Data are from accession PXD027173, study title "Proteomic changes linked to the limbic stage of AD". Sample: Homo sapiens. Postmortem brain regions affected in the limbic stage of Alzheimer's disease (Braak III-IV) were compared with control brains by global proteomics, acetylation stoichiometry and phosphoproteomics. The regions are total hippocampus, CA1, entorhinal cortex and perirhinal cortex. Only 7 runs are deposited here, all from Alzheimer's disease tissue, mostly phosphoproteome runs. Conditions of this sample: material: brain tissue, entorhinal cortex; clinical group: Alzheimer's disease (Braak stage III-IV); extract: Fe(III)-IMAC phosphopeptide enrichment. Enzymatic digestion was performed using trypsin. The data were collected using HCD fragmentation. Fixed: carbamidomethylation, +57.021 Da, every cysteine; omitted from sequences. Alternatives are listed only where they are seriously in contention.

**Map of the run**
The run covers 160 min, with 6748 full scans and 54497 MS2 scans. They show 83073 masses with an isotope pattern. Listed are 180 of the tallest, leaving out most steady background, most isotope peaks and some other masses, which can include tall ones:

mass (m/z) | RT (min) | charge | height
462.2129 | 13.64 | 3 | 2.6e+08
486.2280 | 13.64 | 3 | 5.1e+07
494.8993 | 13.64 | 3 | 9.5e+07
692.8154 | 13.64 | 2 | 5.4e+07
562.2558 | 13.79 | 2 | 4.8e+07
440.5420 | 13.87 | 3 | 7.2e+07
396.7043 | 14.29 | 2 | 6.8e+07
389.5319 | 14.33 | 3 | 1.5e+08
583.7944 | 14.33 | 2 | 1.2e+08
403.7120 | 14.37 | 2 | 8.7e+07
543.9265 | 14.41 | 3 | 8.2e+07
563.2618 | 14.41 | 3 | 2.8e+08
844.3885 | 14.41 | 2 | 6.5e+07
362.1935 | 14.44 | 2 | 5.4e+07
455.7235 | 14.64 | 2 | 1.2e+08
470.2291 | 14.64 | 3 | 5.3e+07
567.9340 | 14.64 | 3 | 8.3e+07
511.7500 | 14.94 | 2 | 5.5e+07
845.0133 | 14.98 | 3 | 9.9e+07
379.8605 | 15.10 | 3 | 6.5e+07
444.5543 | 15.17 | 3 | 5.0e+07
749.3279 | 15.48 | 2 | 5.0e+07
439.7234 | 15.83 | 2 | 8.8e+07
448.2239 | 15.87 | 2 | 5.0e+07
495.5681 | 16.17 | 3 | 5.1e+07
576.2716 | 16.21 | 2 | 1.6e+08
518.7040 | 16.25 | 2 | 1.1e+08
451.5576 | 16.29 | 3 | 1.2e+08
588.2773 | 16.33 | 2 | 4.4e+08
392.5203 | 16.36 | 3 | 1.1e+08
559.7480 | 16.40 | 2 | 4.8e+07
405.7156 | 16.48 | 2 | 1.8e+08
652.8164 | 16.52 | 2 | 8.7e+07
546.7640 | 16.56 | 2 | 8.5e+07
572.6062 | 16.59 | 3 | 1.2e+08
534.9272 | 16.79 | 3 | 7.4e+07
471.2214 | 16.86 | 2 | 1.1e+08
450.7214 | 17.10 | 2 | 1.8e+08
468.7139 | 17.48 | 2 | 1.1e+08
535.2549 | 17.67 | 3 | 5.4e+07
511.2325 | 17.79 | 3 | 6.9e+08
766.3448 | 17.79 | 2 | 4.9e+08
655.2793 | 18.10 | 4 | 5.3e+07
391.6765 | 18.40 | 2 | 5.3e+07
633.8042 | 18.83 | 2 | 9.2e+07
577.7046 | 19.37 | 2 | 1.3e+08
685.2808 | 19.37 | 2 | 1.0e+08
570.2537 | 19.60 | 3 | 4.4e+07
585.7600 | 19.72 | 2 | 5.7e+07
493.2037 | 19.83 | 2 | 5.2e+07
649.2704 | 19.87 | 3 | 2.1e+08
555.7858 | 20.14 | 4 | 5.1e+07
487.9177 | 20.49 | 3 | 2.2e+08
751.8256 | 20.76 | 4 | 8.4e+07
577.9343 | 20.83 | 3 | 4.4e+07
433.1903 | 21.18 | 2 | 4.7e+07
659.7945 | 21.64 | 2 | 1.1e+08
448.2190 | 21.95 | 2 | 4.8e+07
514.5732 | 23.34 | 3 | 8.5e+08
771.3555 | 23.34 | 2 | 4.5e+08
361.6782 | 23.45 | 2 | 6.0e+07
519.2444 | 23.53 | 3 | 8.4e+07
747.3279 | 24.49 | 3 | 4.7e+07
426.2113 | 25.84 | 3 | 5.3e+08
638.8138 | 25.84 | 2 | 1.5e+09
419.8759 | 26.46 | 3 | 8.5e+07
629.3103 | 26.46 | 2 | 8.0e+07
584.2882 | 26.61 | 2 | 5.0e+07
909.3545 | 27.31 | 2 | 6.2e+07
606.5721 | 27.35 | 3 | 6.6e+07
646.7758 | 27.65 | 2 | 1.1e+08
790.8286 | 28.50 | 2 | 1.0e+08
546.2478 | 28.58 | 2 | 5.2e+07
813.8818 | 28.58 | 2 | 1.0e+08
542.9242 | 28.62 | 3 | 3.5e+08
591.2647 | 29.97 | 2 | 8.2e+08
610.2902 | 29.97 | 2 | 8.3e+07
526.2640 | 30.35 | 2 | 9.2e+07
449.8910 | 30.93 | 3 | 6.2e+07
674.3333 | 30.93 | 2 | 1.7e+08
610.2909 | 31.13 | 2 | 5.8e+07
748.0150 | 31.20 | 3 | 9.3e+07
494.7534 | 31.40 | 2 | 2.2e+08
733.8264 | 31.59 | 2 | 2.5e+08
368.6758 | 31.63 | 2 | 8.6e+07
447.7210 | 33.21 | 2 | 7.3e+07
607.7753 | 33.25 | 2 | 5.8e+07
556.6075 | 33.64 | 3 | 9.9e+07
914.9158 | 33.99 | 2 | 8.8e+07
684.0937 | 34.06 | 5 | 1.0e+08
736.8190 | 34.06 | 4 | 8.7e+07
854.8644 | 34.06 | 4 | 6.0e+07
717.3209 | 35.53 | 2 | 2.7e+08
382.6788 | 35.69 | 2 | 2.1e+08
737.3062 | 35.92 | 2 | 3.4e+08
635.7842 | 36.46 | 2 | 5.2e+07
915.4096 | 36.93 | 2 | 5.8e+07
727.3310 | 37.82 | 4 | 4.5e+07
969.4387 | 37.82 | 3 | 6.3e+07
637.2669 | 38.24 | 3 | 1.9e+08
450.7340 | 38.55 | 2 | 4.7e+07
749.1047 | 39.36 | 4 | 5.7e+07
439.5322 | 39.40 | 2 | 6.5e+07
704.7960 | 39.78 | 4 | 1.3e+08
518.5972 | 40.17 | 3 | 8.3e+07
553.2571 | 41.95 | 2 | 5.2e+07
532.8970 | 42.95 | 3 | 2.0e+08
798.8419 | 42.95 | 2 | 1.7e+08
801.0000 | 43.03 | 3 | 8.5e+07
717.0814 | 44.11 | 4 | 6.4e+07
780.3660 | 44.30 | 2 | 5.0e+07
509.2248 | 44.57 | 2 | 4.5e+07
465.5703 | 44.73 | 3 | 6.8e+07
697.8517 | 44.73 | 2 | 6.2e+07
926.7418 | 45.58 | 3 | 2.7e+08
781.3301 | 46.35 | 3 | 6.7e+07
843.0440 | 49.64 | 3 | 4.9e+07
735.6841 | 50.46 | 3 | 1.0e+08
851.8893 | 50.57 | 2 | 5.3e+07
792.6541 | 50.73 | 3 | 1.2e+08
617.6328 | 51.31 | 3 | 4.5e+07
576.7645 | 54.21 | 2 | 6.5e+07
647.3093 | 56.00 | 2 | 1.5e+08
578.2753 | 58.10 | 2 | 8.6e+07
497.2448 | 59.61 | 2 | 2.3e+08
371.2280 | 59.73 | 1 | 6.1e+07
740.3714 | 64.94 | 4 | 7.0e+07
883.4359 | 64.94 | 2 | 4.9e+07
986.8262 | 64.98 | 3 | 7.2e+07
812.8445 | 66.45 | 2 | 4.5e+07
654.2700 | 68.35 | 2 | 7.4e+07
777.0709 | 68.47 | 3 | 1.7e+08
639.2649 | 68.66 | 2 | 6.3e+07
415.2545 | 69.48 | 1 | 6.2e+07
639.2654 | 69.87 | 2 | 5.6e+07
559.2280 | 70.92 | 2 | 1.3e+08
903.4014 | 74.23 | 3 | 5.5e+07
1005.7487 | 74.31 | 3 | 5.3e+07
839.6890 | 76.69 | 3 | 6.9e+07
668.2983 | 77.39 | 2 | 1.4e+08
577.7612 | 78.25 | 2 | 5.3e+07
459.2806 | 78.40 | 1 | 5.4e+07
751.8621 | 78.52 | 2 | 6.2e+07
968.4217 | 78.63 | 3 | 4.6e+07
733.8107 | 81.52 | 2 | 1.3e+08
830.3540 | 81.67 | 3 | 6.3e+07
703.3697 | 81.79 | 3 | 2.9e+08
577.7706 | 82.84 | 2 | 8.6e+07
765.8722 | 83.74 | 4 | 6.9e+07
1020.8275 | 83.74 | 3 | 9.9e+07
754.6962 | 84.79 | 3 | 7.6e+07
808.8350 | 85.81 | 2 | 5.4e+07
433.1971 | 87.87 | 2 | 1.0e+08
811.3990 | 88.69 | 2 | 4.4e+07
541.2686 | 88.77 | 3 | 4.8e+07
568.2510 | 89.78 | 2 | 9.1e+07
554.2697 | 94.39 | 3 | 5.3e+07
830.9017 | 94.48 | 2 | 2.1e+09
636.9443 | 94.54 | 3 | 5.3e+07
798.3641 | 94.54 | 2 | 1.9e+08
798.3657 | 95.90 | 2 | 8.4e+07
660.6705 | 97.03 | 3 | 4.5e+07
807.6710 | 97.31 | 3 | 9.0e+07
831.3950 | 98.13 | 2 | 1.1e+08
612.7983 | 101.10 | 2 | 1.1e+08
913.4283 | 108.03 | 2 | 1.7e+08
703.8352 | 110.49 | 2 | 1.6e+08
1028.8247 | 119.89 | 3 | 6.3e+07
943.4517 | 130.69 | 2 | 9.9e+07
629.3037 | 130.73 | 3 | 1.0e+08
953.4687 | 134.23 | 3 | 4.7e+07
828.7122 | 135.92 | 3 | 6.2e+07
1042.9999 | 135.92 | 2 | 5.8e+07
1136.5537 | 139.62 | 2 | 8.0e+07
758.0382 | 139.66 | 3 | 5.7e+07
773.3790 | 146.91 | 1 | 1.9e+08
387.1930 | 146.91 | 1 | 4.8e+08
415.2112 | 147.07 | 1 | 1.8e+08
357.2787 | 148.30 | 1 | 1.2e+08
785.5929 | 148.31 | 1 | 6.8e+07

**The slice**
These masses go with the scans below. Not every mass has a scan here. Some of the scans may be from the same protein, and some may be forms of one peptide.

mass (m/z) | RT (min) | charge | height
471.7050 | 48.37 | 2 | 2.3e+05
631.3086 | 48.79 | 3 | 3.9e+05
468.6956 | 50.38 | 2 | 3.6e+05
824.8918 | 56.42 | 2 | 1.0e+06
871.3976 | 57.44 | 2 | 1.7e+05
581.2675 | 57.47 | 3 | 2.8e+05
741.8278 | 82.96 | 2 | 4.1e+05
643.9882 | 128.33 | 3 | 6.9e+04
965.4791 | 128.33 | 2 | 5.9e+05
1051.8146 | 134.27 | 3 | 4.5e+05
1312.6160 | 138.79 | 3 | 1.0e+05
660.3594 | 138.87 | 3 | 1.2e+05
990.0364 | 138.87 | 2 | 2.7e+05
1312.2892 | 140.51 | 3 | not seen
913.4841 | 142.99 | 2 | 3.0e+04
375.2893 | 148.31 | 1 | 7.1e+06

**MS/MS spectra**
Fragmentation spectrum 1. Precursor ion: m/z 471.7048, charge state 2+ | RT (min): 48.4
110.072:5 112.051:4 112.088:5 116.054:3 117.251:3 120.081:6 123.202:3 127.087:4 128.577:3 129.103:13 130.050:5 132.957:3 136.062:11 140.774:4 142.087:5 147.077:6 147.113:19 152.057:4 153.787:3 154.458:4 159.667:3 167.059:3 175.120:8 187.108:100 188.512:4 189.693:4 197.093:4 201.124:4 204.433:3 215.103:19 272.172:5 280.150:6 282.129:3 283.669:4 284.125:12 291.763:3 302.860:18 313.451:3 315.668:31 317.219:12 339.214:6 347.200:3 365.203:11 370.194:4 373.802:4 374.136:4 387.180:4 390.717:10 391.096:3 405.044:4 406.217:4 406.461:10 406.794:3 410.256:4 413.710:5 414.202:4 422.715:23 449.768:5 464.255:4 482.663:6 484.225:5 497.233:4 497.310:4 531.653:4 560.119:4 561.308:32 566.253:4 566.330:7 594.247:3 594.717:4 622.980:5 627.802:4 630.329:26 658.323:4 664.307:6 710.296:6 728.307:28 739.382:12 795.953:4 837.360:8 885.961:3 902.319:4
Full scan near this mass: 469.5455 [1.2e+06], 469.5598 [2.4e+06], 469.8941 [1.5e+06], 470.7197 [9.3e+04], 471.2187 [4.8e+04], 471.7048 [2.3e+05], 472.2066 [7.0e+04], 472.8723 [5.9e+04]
Leading candidate: DVS(+79.97)PM(+15.99)GLK
Match probability: 99%
From: Voltage-dependent calcium channel gamma-4 subunit (CACNG4, Q9UBN1)
Matched peaks: y1 = 147.113 | y3 = 317.219 | y4 = 464.255 | y5 = 561.308 | y6 = 728.307 | b2 = 215.103 | y1-H2O = 129.103 | y5-CH4SO = 497.310 | y6-H3PO4 = 630.329 | y6-CH4SO = 664.307 | y6-H2O = 710.296 | y6-H3PO4^2 = 315.668 | y7-H3PO4^2 = 365.203 | b2-H2O = 197.093 | b3-H3PO4 = 284.125 | a2 = 187.108 | precursor-H3PO4^2 = 422.715

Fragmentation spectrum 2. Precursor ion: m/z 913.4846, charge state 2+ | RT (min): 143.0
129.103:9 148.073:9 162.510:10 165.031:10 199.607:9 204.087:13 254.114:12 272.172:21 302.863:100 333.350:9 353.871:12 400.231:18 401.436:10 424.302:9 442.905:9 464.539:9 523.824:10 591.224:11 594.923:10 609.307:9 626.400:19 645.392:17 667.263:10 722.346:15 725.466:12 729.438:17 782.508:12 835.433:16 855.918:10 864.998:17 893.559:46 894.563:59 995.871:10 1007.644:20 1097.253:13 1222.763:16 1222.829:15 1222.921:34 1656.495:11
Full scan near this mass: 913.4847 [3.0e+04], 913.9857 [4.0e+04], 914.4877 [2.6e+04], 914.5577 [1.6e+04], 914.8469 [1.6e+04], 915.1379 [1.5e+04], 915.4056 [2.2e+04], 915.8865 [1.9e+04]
Leading candidate: (+42.01)-ASAVS(+79.97)PANLPAVLLQPR
Match probability: 80%
Could also be: (+42.01)-AS(+79.97)AVSPANLPAVLLQPR, probability 10%
Same sequence; the site is what is uncertain.
From: Host cell factor 1 (HCFC1, P51610)
Matched peaks for the leading candidate: y2 = 272.172 | y3 = 400.231 | y5 = 626.400 | y6 = 725.466 | y8 = 893.559 | b3-H2O = 254.114 | b8-H3PO4 = 722.346 | b9-H3PO4 = 835.433

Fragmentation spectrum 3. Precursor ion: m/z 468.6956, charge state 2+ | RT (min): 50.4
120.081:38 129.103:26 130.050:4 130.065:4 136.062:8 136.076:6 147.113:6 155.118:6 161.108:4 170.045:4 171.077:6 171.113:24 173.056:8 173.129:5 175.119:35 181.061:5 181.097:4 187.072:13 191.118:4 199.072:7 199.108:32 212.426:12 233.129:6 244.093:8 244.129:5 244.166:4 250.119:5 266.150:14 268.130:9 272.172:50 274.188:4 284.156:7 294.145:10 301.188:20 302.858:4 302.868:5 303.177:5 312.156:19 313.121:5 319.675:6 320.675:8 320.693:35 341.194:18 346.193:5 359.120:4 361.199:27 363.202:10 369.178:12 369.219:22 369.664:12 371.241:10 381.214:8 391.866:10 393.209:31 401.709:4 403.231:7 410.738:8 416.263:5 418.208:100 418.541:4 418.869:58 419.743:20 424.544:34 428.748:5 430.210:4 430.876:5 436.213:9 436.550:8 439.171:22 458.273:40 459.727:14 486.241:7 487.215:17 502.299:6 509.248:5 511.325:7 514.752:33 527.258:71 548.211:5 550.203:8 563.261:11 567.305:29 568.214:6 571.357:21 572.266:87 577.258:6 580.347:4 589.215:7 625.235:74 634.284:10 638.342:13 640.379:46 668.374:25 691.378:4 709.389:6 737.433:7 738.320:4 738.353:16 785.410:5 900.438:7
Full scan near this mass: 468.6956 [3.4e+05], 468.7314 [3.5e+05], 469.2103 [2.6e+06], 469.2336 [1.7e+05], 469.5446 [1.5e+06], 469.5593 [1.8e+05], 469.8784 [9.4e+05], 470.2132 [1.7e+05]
Leading candidate: (-17.03)-QSLGES(+79.97)PR
Match probability: 99%
From: Actin-binding LIM protein 1 (ABLIM1, O14639)
Matched peaks: y1 = 175.119 | y2 = 272.172 | y3 = 439.171 | y4 = 568.214 | y5 = 625.235 | y5^2 = 313.121 | y6 = 738.320 | y6^2 = 369.664 | b2 = 199.072 | b3 = 312.156 | b4 = 369.178 | y3-H3PO4 = 341.194 | y4-H2O = 550.203 | y5-H3PO4 = 527.258 | y6-H3PO4^2 = 320.675 | b2-H2O = 181.061 | b3-H2O = 294.145 | a2 = 171.077

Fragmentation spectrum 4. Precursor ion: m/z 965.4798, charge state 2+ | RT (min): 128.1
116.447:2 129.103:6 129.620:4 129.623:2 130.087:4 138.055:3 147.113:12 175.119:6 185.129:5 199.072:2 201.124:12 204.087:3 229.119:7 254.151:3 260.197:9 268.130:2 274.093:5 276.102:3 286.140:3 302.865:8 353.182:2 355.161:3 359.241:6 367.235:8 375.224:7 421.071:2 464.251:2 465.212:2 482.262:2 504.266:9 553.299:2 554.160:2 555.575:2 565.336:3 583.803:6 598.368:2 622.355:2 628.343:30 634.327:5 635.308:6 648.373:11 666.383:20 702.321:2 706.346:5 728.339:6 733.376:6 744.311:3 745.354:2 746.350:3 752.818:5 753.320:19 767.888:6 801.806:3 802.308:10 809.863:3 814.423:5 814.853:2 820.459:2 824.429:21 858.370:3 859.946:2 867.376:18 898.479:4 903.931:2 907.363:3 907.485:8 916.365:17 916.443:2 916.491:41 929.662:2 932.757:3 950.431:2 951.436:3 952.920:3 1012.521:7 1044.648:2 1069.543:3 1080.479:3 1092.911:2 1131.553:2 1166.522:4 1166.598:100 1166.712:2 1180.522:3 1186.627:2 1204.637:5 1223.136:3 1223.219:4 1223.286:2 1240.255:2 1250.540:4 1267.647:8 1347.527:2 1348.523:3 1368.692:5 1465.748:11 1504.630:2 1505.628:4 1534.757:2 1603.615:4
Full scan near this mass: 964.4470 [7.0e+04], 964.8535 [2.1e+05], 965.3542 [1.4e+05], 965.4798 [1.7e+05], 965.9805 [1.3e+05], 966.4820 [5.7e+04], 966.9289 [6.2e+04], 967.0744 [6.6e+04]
Leading candidate: LAIS(+79.97)PTTPGPTWPGDALR
Match probability: 99%
From: Neurochondrin (NCDN, Q9UBB6)
Matched peaks: y1 = 175.119 | y3 = 359.241 | y6 = 628.343 | y7 = 814.423 | y9 = 1012.521 | y10 = 1069.543 | y11 = 1166.598 | y11^2 = 583.803 | y12 = 1267.647 | y12^2 = 634.327 | y13 = 1368.692 | y14 = 1465.748 | y14^2 = 733.376 | b2 = 185.129 | b4 = 465.212 | y15-H3PO4 = 1534.757 | y15-H3PO4^2 = 767.888 | y16-H3PO4^2 = 824.429 | y17-H3PO4^2 = 859.946 | b4-H3PO4 = 367.235 | b6-H3PO4 = 565.336 | b7-H3PO4 = 666.383 | b7-H2O = 746.350 | b9-H3PO4 = 820.459 | b12-H3PO4 = 1204.637 | precursor-H3PO4^2 = 916.491 | int(TPGP) = 353.182

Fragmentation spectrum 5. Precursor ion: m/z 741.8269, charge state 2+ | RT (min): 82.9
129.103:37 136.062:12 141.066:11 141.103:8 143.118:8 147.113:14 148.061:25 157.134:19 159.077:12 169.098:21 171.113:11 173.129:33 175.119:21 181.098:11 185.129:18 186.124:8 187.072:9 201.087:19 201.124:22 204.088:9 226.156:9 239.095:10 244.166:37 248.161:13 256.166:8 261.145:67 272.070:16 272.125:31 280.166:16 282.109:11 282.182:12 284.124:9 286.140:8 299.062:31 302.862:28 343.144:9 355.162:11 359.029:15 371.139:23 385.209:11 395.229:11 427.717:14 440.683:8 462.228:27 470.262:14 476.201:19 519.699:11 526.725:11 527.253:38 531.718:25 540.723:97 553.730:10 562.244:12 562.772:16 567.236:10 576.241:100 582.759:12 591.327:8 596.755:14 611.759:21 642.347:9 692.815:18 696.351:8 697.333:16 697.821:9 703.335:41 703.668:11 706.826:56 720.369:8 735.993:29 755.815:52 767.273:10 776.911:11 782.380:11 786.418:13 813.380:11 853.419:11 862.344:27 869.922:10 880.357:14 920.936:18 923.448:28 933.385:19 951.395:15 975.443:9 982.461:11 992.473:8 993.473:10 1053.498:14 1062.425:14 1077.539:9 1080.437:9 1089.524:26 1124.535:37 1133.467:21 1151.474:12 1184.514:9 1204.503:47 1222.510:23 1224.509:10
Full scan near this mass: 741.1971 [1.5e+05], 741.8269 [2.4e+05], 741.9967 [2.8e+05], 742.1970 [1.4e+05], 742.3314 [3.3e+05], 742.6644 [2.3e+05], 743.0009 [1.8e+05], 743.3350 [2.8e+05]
Leading candidate: ENS(+79.97)REALAEAALE
Match probability: 99%
From: Na(+)/H(+) exchange regulatory cofactor NHE-RF1 (NHERF1, O14745)
Matched peaks: y1 = 148.061 | y2 = 261.145 | b6 = 767.273 | b7 = 880.357 | b7^2 = 440.683 | b8 = 951.395 | b8^2 = 476.201 | b9 = 1080.437 | b9^2 = 540.723 | b10 = 1151.474 | b10^2 = 576.241 | b11 = 1222.510 | b11^2 = 611.759 | y4-H2O = 385.209 | b7-H3PO4 = 782.380 | b7-H2O = 862.344 | b8-H3PO4 = 853.419 | b8-H2O = 933.385 | b9-H3PO4 = 982.461 | b9-H2O = 1062.425 | b9-H2O^2 = 531.718 | b10-H3PO4 = 1053.498 | b10-H2O = 1133.467 | b10-H3PO4^2 = 527.253 | b10-H2O^2 = 567.236 | b11-H3PO4 = 1124.535 | b11-H2O = 1204.503 | b11-H3PO4^2 = 562.772 | int(ALA) = 256.166 | int(AEA) = 272.125

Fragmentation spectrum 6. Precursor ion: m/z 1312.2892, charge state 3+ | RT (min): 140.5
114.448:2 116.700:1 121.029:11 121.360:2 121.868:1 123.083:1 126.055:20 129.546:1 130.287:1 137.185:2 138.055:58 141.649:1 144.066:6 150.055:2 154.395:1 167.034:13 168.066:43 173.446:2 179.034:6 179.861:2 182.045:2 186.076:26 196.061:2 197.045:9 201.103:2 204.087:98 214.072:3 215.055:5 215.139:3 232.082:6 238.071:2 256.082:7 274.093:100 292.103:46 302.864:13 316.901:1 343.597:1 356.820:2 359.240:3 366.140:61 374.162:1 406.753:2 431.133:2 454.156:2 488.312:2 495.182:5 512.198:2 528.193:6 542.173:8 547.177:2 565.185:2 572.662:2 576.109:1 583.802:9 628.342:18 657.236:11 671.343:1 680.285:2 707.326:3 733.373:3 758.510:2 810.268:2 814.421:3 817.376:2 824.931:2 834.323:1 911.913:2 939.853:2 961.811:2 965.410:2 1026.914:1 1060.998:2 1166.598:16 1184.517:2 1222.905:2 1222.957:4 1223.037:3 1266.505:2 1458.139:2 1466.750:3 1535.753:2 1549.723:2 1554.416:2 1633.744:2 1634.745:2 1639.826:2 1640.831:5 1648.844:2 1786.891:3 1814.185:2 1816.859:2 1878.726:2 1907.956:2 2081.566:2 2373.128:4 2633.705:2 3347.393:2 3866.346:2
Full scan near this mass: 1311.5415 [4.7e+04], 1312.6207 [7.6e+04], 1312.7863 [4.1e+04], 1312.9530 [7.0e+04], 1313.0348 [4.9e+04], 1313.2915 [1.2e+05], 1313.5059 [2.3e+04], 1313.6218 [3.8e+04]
Compared with scan 4, the neutral mass is about 2004.90 Da heavier. Shared peaks include that scan's y3, y6, y7, y11, y11^2 and y14^2.
Leading candidate: TLYEEAEEANDLSQQVANLAIS(+79.97)PTTPGPTWPGDALR
Match probability: 75%
Could also be: TLYEEAEEANDLS(+79.97)QQVANLAISPTTPGPTWPGDALR, probability 10%; something unlisted, probability 15%
Same sequence; the site is what is uncertain.
From: Neurochondrin (NCDN, Q9UBB6)
Matched peaks for the leading candidate: y3 = 359.240 | y6 = 628.342 | y7 = 814.421 | y11 = 1166.598 | y11^2 = 583.802 | y14^2 = 733.373 | y17 = 1816.859 | b2 = 215.139 | b6 = 707.326 | b8 = 965.410

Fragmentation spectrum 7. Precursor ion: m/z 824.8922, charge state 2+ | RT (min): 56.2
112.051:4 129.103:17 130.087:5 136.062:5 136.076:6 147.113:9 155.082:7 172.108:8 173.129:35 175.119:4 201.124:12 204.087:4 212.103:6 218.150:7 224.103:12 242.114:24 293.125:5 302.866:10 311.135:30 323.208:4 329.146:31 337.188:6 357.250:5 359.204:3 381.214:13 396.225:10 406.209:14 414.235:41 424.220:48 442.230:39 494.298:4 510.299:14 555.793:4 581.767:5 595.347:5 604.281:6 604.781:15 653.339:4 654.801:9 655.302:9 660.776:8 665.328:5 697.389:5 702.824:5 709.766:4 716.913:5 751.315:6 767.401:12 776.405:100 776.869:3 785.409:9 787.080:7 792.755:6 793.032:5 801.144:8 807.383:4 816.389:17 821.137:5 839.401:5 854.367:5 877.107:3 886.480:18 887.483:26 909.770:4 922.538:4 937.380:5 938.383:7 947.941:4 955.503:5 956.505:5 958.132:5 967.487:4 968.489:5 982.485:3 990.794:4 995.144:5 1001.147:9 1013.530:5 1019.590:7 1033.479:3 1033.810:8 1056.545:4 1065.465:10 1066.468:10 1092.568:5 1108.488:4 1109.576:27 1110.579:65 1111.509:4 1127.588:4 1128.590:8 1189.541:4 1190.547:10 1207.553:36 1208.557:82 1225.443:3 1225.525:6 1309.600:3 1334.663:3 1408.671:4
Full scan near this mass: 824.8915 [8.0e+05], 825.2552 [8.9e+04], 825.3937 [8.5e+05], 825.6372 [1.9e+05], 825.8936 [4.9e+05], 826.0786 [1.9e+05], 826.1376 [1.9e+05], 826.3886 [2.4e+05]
Leading candidate: PGSSIPGS(+79.97)PGHTIYAK
Match probability: 99%
From: Actin-binding LIM protein 1 (ABLIM1, O14639)
Matched peaks: y1 = 147.113 | y2 = 218.150 | y3 = 381.214 | y4 = 494.298 | y5 = 595.347 | y8 = 886.480 | y11 = 1207.553 | y11^2 = 604.281 | b2 = 155.082 | b3 = 242.114 | b4 = 329.146 | b5 = 442.230 | y1-H2O = 129.103 | y1-NH3 = 130.087 | y2-NH3 = 201.124 | y9-H3PO4 = 955.503 | y11-H3PO4 = 1109.576 | y11-H2O = 1189.541 | b3-H2O = 224.103 | b4-H2O = 311.135 | b5-H2O = 424.220 | b8-H3PO4 = 665.328 | a5 = 414.235 | immonium Y = 136.076 | y9-H3PO4+i = 956.505

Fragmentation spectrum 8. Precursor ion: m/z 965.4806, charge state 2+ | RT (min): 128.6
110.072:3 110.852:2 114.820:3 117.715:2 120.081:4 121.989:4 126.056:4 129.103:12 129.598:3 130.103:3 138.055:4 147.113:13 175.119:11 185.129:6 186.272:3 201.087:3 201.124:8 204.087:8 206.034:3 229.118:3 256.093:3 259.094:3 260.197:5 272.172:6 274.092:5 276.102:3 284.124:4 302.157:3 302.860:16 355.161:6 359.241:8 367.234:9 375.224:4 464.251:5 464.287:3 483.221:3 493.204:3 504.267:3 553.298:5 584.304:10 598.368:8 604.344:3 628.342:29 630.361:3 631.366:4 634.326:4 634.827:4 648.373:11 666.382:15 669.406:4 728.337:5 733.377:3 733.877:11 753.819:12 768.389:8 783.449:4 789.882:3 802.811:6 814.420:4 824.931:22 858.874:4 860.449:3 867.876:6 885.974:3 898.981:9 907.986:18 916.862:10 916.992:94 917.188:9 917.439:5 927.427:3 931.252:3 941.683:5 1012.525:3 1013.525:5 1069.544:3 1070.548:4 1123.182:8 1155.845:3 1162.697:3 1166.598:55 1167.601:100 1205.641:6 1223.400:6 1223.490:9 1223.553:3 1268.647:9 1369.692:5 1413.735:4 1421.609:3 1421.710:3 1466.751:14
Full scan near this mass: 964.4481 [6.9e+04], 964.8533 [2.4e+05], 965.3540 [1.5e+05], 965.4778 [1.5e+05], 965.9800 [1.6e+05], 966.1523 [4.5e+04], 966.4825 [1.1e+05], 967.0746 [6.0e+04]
The same precursor as scan 4. The peaks in common include scan 4's y3, y6, y7, y9, y10, y11, y12^2 and y14^2.
Leading candidate: LAIS(+79.97)PTTPGPTWPGDALR
Match probability: 99%
From: Neurochondrin (NCDN, Q9UBB6)
Matched peaks: y1 = 175.119 | y3 = 359.241 | y6 = 628.342 | y7 = 814.420 | y9 = 1012.525 | y10 = 1069.544 | y11 = 1166.598 | y12^2 = 634.326 | y14^2 = 733.377 | b2 = 185.129 | b4-H3PO4 = 367.234 | b5-H3PO4 = 464.287 | b7-H3PO4 = 666.382 | y12^2+i = 634.827 | y10+i = 1070.548

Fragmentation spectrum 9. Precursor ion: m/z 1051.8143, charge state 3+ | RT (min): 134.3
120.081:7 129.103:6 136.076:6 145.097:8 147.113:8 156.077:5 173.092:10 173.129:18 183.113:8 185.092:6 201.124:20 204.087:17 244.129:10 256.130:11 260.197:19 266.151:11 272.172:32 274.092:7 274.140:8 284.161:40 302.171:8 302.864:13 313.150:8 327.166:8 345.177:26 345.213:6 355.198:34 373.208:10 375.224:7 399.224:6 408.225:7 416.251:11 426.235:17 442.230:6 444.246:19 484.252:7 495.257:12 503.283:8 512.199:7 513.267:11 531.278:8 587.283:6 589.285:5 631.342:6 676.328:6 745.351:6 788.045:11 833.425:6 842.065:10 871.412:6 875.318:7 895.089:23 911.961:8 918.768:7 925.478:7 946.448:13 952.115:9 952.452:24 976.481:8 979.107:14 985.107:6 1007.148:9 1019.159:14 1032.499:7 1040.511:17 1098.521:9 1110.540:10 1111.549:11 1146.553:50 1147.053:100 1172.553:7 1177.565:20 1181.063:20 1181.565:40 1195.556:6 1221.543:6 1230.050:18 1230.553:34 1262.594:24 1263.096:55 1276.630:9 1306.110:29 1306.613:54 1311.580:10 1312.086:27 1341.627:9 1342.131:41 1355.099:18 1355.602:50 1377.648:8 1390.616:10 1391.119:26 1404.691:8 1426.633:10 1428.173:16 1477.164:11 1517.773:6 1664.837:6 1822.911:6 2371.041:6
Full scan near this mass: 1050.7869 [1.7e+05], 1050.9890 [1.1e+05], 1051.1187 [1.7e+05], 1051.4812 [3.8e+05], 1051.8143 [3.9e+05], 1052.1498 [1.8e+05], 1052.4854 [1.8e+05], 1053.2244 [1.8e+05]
Leading candidate: VTTAASYS(+79.97)PDQEASFLQVHDFFQQDLK at M+1
Match probability: 99%
From: Voltage-dependent calcium channel gamma-4 subunit (CACNG4, Q9UBN1)
Matched peaks: y1 = 147.113 | y2 = 260.197 | y3 = 375.224 | y4 = 503.283 | y5 = 631.342 | y7 = 925.478 | y8 = 1040.511 | y9 = 1177.565 | y9^2 = 589.285 | y10 = 1276.630 | y11 = 1404.691 | y12 = 1517.773 | y13 = 1664.837 | y15 = 1822.911 | y15^2 = 911.961 | y16^2 = 976.481 | y19^2 = 1146.553 | y20^2 = 1230.050 | y21^2 = 1311.580 | y22^2 = 1355.099 | y23^2 = 1390.616 | b2 = 201.124 | b3 = 302.171 | b4 = 373.208 | b5 = 444.246 | b6 = 531.278 | y1-H2O = 129.103 | y20-H3PO4^2 = 1181.063 | y20-NH3^2 = 1221.543 | y21-H3PO4^2 = 1262.594 | y22-H3PO4^2 = 1306.110 | y23-H3PO4^2 = 1341.627 | b2-H2O = 183.113 | b3-H2O = 284.161 | b4-H2O = 355.198 | b5-H2O = 426.235 | b6-H2O = 513.267 | b7-H2O = 676.328 | a2 = 173.129 | a4 = 345.213 | a5 = 416.251 | int(TAA) = 244.129 | int(TTA-H2O) = 256.130 | int(TTA) = 274.140 | int(TTAA) = 345.177 | immonium F = 120.081 | immonium Y = 136.076 | y19^2+i = 1147.053 | y20-H3PO4^2+i = 1181.565 | y20^2+i = 1230.553 | y21-H3PO4^2+i = 1263.096 | y22-H3PO4^2+i = 1306.613 | y21^2+i = 1312.086 | y23-H3PO4^2+i = 1342.131 | y22^2+i = 1355.602 | y23^2+i = 1391.119

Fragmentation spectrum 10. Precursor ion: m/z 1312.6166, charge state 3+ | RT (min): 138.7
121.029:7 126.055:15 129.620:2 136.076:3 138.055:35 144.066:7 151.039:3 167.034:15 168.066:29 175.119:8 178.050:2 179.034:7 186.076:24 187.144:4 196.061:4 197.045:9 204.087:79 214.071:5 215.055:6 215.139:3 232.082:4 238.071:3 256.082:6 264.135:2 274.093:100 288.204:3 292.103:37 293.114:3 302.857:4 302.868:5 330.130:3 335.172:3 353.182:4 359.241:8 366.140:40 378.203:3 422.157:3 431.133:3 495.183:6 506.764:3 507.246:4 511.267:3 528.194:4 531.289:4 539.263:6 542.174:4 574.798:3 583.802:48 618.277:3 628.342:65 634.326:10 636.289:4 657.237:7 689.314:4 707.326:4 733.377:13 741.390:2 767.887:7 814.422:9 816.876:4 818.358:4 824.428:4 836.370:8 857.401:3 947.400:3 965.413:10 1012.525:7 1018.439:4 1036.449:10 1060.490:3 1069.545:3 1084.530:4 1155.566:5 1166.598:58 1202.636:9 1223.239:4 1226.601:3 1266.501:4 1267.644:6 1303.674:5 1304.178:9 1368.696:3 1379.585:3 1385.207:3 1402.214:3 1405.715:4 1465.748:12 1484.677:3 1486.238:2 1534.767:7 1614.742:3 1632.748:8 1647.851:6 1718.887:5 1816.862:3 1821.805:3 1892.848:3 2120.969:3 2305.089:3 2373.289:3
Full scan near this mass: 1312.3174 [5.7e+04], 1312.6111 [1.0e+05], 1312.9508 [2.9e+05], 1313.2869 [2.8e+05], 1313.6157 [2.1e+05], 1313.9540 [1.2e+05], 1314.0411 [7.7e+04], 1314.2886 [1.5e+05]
Compared with scan 8, this peptide measures about 2005.88 Da heavier. Shared peaks include that scan's y3, y6, y7, y9, y10, y11, y12^2 and y14^2.
Leading candidate: TLYEEAEEAN(+0.98)DLSQQVANLAIS(+79.97)PTTPGPTWPGDALR
Match probability: 90%
From: Neurochondrin (NCDN, Q9UBB6)
Matched peaks: y1 = 175.119 | y2 = 288.204 | y3 = 359.241 | y5 = 531.289 | y6 = 628.342 | y7 = 814.422 | y9 = 1012.525 | y9^2 = 506.764 | y10 = 1069.545 | y11 = 1166.598 | y11^2 = 583.802 | y12 = 1267.644 | y12^2 = 634.326 | y13 = 1368.696 | y14 = 1465.748 | y14^2 = 733.377 | y15 = 1632.748 | y15^2 = 816.876 | y17 = 1816.862 | b2 = 215.139 | b3 = 378.203 | b4 = 507.246 | b5 = 636.289 | b6 = 707.326 | b7 = 836.370 | b8 = 965.413 | b9 = 1036.449 | b11 = 1266.501 | b12 = 1379.585 | b16 = 1821.805 | b17 = 1892.848 | y11-H2O^2 = 574.798 | y15-H3PO4 = 1534.767 | y15-H2O = 1614.742 | y15-H3PO4^2 = 767.887 | y16-H3PO4 = 1647.851 | y16-H3PO4^2 = 824.428 | y17-H3PO4 = 1718.887 | y23-H2O^2 = 1226.601 | b5-H2O = 618.277 | b6-H2O = 689.314 | b7-H2O = 818.358 | b8-H2O = 947.400 | b9-H2O = 1018.439 | a2 = 187.144 | int(YE) = 293.114 | int(EEA) = 330.130 | int(TPGP) = 353.182 | int(YEE) = 422.157 | int(PGPTW) = 539.263 | immonium Y = 136.076

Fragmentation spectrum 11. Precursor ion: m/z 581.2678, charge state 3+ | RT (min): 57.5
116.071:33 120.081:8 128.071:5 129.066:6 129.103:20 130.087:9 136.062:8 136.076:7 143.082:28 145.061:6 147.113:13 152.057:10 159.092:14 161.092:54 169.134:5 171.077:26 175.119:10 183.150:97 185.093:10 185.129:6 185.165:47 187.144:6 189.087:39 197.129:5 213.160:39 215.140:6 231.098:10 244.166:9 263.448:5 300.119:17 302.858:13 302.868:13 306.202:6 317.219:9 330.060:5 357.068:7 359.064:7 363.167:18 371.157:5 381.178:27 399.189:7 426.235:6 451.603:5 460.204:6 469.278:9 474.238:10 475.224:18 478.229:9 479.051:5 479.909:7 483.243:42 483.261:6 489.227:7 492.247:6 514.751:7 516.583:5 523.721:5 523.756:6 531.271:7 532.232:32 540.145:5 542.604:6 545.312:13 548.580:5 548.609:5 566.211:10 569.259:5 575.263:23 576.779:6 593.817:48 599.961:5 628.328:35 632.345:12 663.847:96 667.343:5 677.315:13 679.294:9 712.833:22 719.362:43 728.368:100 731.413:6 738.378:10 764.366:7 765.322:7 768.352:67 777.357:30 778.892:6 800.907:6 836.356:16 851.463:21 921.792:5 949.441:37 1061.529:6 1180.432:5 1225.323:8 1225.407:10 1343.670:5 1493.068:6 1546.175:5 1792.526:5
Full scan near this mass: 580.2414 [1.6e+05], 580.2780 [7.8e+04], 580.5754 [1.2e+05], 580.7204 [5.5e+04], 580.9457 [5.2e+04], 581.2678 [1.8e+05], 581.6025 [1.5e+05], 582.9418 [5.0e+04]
Leading candidate: STEAS(+79.97)PSRDVSPMGLK
Match probability: 99%
From: Voltage-dependent calcium channel gamma-4 subunit (CACNG4, Q9UBN1)
Matched peaks: y1 = 147.113 | y3 = 317.219 | y5 = 545.312 | y6 = 632.345 | y7 = 731.413 | y11^2 = 593.817 | y12^2 = 677.315 | y13^2 = 712.833 | y14^2 = 777.357 | b2 = 189.087 | y1-H2O = 129.103 | y1-NH3 = 130.087 | y12-H3PO4^2 = 628.328 | y13-H3PO4^2 = 663.847 | y14-H3PO4^2 = 728.368 | y14-H2O^2 = 768.352 | y15-H3PO4^2 = 778.892 | b2-H2O = 171.077 | b3-H2O = 300.119 | b4-H2O = 371.157 | a2 = 161.092 | precursor-H3PO4^3 = 548.609 | precursor-H2O^3 = 575.263 | int(PS) = 185.093 | int(TE) = 231.098 | int(DVSP) = 399.189

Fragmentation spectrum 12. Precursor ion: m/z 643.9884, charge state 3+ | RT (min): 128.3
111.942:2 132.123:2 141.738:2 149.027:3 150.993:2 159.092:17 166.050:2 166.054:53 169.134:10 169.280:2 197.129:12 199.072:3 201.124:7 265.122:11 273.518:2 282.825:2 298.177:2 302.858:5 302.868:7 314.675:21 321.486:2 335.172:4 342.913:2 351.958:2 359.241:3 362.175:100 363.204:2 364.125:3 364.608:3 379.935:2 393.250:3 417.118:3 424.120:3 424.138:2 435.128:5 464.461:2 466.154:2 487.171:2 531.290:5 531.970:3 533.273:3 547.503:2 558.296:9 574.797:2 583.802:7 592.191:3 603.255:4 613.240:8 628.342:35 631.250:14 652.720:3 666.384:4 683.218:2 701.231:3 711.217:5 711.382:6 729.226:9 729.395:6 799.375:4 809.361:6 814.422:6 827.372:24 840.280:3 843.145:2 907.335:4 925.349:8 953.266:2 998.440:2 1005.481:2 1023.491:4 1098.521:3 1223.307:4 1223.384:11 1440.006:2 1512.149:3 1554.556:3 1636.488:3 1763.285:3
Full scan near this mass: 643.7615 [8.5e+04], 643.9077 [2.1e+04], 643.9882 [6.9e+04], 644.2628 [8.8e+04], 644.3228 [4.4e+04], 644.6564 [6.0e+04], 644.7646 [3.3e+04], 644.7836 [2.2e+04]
Leading candidate: LAIS(+79.97)PTTPGPTWPGDALR
Match probability: 40%
Could also be: LAISPTT(+79.97)PGPTWPGDALR, probability 30%; LAISPT(+79.97)TPGPTWPGDALR, probability 15%
Same sequence; the site is what is uncertain.
From: Neurochondrin (NCDN, Q9UBB6)
Matched peaks for the leading candidate: y3 = 359.241 | y5 = 531.290 | y6 = 628.342 | y6^2 = 314.675 | y7 = 814.422 | y11^2 = 583.802 | y11-H2O^2 = 574.797 | b7-H3PO4 = 666.384 | b11-H2O = 1098.521 | immonium W = 159.092

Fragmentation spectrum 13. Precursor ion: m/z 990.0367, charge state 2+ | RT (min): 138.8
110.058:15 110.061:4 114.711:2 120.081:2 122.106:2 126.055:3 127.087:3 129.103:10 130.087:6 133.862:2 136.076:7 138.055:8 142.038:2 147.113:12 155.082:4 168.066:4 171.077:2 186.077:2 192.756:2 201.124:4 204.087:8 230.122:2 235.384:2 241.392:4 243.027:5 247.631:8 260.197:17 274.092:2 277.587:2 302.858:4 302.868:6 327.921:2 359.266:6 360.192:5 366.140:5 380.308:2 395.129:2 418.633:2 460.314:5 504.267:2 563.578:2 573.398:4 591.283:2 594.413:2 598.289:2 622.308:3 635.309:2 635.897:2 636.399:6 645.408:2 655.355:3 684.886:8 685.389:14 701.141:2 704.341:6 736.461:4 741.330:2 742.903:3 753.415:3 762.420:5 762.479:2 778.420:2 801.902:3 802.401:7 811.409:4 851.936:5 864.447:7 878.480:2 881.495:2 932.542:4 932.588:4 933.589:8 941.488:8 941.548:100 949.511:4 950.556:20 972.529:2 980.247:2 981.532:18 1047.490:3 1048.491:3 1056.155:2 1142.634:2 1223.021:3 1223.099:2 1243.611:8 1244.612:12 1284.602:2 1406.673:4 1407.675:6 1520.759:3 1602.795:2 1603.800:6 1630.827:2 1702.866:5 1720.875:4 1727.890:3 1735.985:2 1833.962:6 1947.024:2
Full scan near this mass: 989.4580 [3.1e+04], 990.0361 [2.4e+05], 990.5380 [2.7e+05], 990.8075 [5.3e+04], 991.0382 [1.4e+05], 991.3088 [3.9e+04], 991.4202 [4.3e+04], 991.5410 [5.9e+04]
Leading candidate: (-17.03)-QILSADLRS(+79.97)PVYLTVLK
Match probability: 99%
From: Puromycin-sensitive aminopeptidase (NPEPPS, P55786)
Matched peaks: y1 = 147.113 | y2 = 260.197 | y3 = 359.266 | y4 = 460.314 | y5 = 573.398 | y6 = 736.461 | y8 = 932.588 | y11^2 = 684.886 | b9 = 1047.490 | b11 = 1243.611 | b11^2 = 622.308 | b12 = 1406.673 | y1-H2O = 129.103 | y1-NH3 = 130.087 | y11-H3PO4^2 = 635.897 | b9-H3PO4 = 949.511 | b14-H2O = 1602.795 | b14-H2O^2 = 801.902 | b15-NH3^2 = 851.936 | precursor-NH3^2 = 981.532 | int(PVY) = 360.192 | immonium Y = 136.076 | b9+i = 1048.491 | b11+i = 1244.612 | b12+i = 1407.675

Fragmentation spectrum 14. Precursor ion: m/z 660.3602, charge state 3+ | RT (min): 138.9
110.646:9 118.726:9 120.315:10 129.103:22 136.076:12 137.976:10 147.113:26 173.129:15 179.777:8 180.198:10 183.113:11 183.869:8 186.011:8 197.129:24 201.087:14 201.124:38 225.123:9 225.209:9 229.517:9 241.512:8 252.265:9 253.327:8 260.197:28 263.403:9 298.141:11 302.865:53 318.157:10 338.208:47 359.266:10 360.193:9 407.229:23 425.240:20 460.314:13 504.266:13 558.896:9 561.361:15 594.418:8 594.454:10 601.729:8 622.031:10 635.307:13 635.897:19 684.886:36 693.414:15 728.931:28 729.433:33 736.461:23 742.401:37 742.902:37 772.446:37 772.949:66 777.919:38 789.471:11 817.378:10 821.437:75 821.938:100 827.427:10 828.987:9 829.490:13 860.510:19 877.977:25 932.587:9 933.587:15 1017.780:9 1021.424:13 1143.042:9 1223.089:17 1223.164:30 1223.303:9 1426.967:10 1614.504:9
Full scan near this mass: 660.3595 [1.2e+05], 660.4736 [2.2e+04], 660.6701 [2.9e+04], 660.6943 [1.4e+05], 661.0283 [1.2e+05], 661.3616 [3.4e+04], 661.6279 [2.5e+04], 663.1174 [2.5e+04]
The same neutral mass as scan 13, in a different charge state and at about the same time. Recurring here: scan 13's y1, y2, y3, y4, y6, y8 and y11^2.
Leading candidate: (-17.03)-QILSADLRS(+79.97)PVYLTVLK
Match probability: 99%
From: Puromycin-sensitive aminopeptidase (NPEPPS, P55786)
Matched peaks: y1 = 147.113 | y2 = 260.197 | y3 = 359.266 | y4 = 460.314 | y6 = 736.461 | y8 = 932.587 | y11^2 = 684.886 | y12^2 = 742.401 | y13^2 = 777.919 | y14^2 = 821.437 | y15^2 = 877.977 | b2 = 225.123 | b3 = 338.208 | b4 = 425.240 | y1-H2O = 129.103 | y11-H3PO4^2 = 635.897 | y12-H3PO4^2 = 693.414 | y13-H3PO4^2 = 728.931 | y14-H3PO4^2 = 772.446 | y15-H3PO4^2 = 828.987 | b4-H2O = 407.229 | a2 = 197.129 | int(LS-CO) = 173.129 | int(LS-H2O) = 183.113 | int(LS) = 201.124 | int(PVY) = 360.193 | immonium Y = 136.076 | y13-H3PO4^2+i = 729.433 | y12^2+i = 742.902 | y14-H3PO4^2+i = 772.949 | y14^2+i = 821.938 | y15-H3PO4^2+i = 829.490

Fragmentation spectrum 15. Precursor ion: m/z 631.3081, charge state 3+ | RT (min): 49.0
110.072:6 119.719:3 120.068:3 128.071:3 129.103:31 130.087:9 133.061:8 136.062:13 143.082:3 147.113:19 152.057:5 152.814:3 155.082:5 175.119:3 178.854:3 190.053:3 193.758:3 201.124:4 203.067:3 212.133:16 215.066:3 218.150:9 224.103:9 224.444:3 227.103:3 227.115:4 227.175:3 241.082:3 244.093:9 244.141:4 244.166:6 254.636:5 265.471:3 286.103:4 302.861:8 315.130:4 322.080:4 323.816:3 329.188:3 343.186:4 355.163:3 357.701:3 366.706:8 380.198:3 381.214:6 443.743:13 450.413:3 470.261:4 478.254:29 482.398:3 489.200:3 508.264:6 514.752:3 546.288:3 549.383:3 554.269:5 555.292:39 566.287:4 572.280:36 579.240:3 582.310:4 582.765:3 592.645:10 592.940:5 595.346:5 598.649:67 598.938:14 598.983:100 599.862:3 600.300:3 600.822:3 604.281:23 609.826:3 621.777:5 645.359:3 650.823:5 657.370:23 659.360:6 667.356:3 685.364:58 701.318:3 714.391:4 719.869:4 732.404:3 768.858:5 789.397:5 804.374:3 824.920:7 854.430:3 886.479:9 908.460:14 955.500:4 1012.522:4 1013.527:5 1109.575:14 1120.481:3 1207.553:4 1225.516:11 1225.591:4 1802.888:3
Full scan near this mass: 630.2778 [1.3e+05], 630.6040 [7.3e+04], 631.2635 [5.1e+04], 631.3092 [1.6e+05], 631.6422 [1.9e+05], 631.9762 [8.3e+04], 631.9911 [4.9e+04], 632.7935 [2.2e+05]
Relative to scan 7, this peptide measures about 243.13 Da heavier. Shared peaks include that scan's y1, y2, y3, y5, y8, y11 and y11^2. Moved by the same mass: scan 7's b4 to 572.280 (b6 here), b5 to 685.364 (b7 here).
Leading candidate: SRPGSSIPGS(+79.97)PGHTIYAK
Match probability: 99%
From: Actin-binding LIM protein 1 (ABLIM1, O14639)
Matched peaks: y1 = 147.113 | y2 = 218.150 | y3 = 381.214 | y5 = 595.346 | y6 = 732.404 | y6^2 = 366.706 | y8 = 886.479 | y8^2 = 443.743 | y11 = 1207.553 | y11^2 = 604.281 | b2 = 244.141 | b6 = 572.280 | b7 = 685.364 | b7^2 = 343.186 | y1-H2O = 129.103 | y1-NH3 = 130.087 | y2-NH3 = 201.124 | y6-H2O = 714.391 | y6-H2O^2 = 357.701 | y9-H3PO4 = 955.500 | y9-H3PO4^2 = 478.254 | y10-H3PO4 = 1012.522 | y11-H3PO4 = 1109.575 | y11-H3PO4^2 = 555.292 | b2-NH3 = 227.115 | b6-H2O = 554.269 | b7-H2O = 667.356 | b10-H3PO4 = 908.460 | b13-H3PO4^2 = 600.300 | b14-H3PO4^2 = 650.823 | a7 = 657.370 | precursor-H3PO4^3 = 598.649 | int(PG) = 155.082 | int(PGS(+79.97)) = 322.080 | immonium H = 110.072 | precursor-H3PO4^3+i = 598.983 | y10-H3PO4+i = 1013.527

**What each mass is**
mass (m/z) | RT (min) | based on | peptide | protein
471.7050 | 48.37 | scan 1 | DVS(+79.97)PM(+15.99)GLK | CACNG4
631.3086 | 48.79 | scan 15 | SRPGSSIPGS(+79.97)PGHTIYAK | ABLIM1
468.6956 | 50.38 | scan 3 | (-17.03)-QSLGES(+79.97)PR | ABLIM1
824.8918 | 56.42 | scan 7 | PGSSIPGS(+79.97)PGHTIYAK | ABLIM1
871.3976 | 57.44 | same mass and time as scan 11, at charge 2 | STEAS(+79.97)PSRDVSPMGLK | CACNG4
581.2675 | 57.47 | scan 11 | STEAS(+79.97)PSRDVSPMGLK | CACNG4
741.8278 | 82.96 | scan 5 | ENS(+79.97)REALAEAALE | NHERF1
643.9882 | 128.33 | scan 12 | LAIS(+79.97)PTTPGPTWPGDALR (site uncertain) | NCDN
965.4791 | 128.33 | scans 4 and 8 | LAIS(+79.97)PTTPGPTWPGDALR | NCDN
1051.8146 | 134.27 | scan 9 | VTTAASYS(+79.97)PDQEASFLQVHDFFQQDLK at M+1 | CACNG4
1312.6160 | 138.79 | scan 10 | TLYEEAEEAN(+0.98)DLSQQVANLAIS(+79.97)PTTPGPTWPGDALR | NCDN
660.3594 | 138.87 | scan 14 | (-17.03)-QILSADLRS(+79.97)PVYLTVLK | NPEPPS
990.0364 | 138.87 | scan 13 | (-17.03)-QILSADLRS(+79.97)PVYLTVLK | NPEPPS
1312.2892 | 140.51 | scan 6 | TLYEEAEEANDLSQQVANLAIS(+79.97)PTTPGPTWPGDALR (site uncertain) | NCDN
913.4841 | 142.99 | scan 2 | (+42.01)-ASAVS(+79.97)PANLPAVLLQPR (site uncertain) | HCFC1
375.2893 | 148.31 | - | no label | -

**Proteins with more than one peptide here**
- Scans 1, 9 and 11: 3 peptides of Voltage-dependent calcium channel gamma-4 subunit (CACNG4, Q9UBN1). These scans cover residues 249-264 and 286-312 of its 327 residues.
- Scans 3, 7 and 15: 3 peptides of Actin-binding LIM protein 1 (ABLIM1, O14639). These scans cover residues 358-375 and 421-428 of its 778 residues.
- Scans 4, 6, 8, 10 and 12: 2 peptides of Neurochondrin (NCDN, Q9UBB6). These scans cover residues 427-462 of its 729 residues.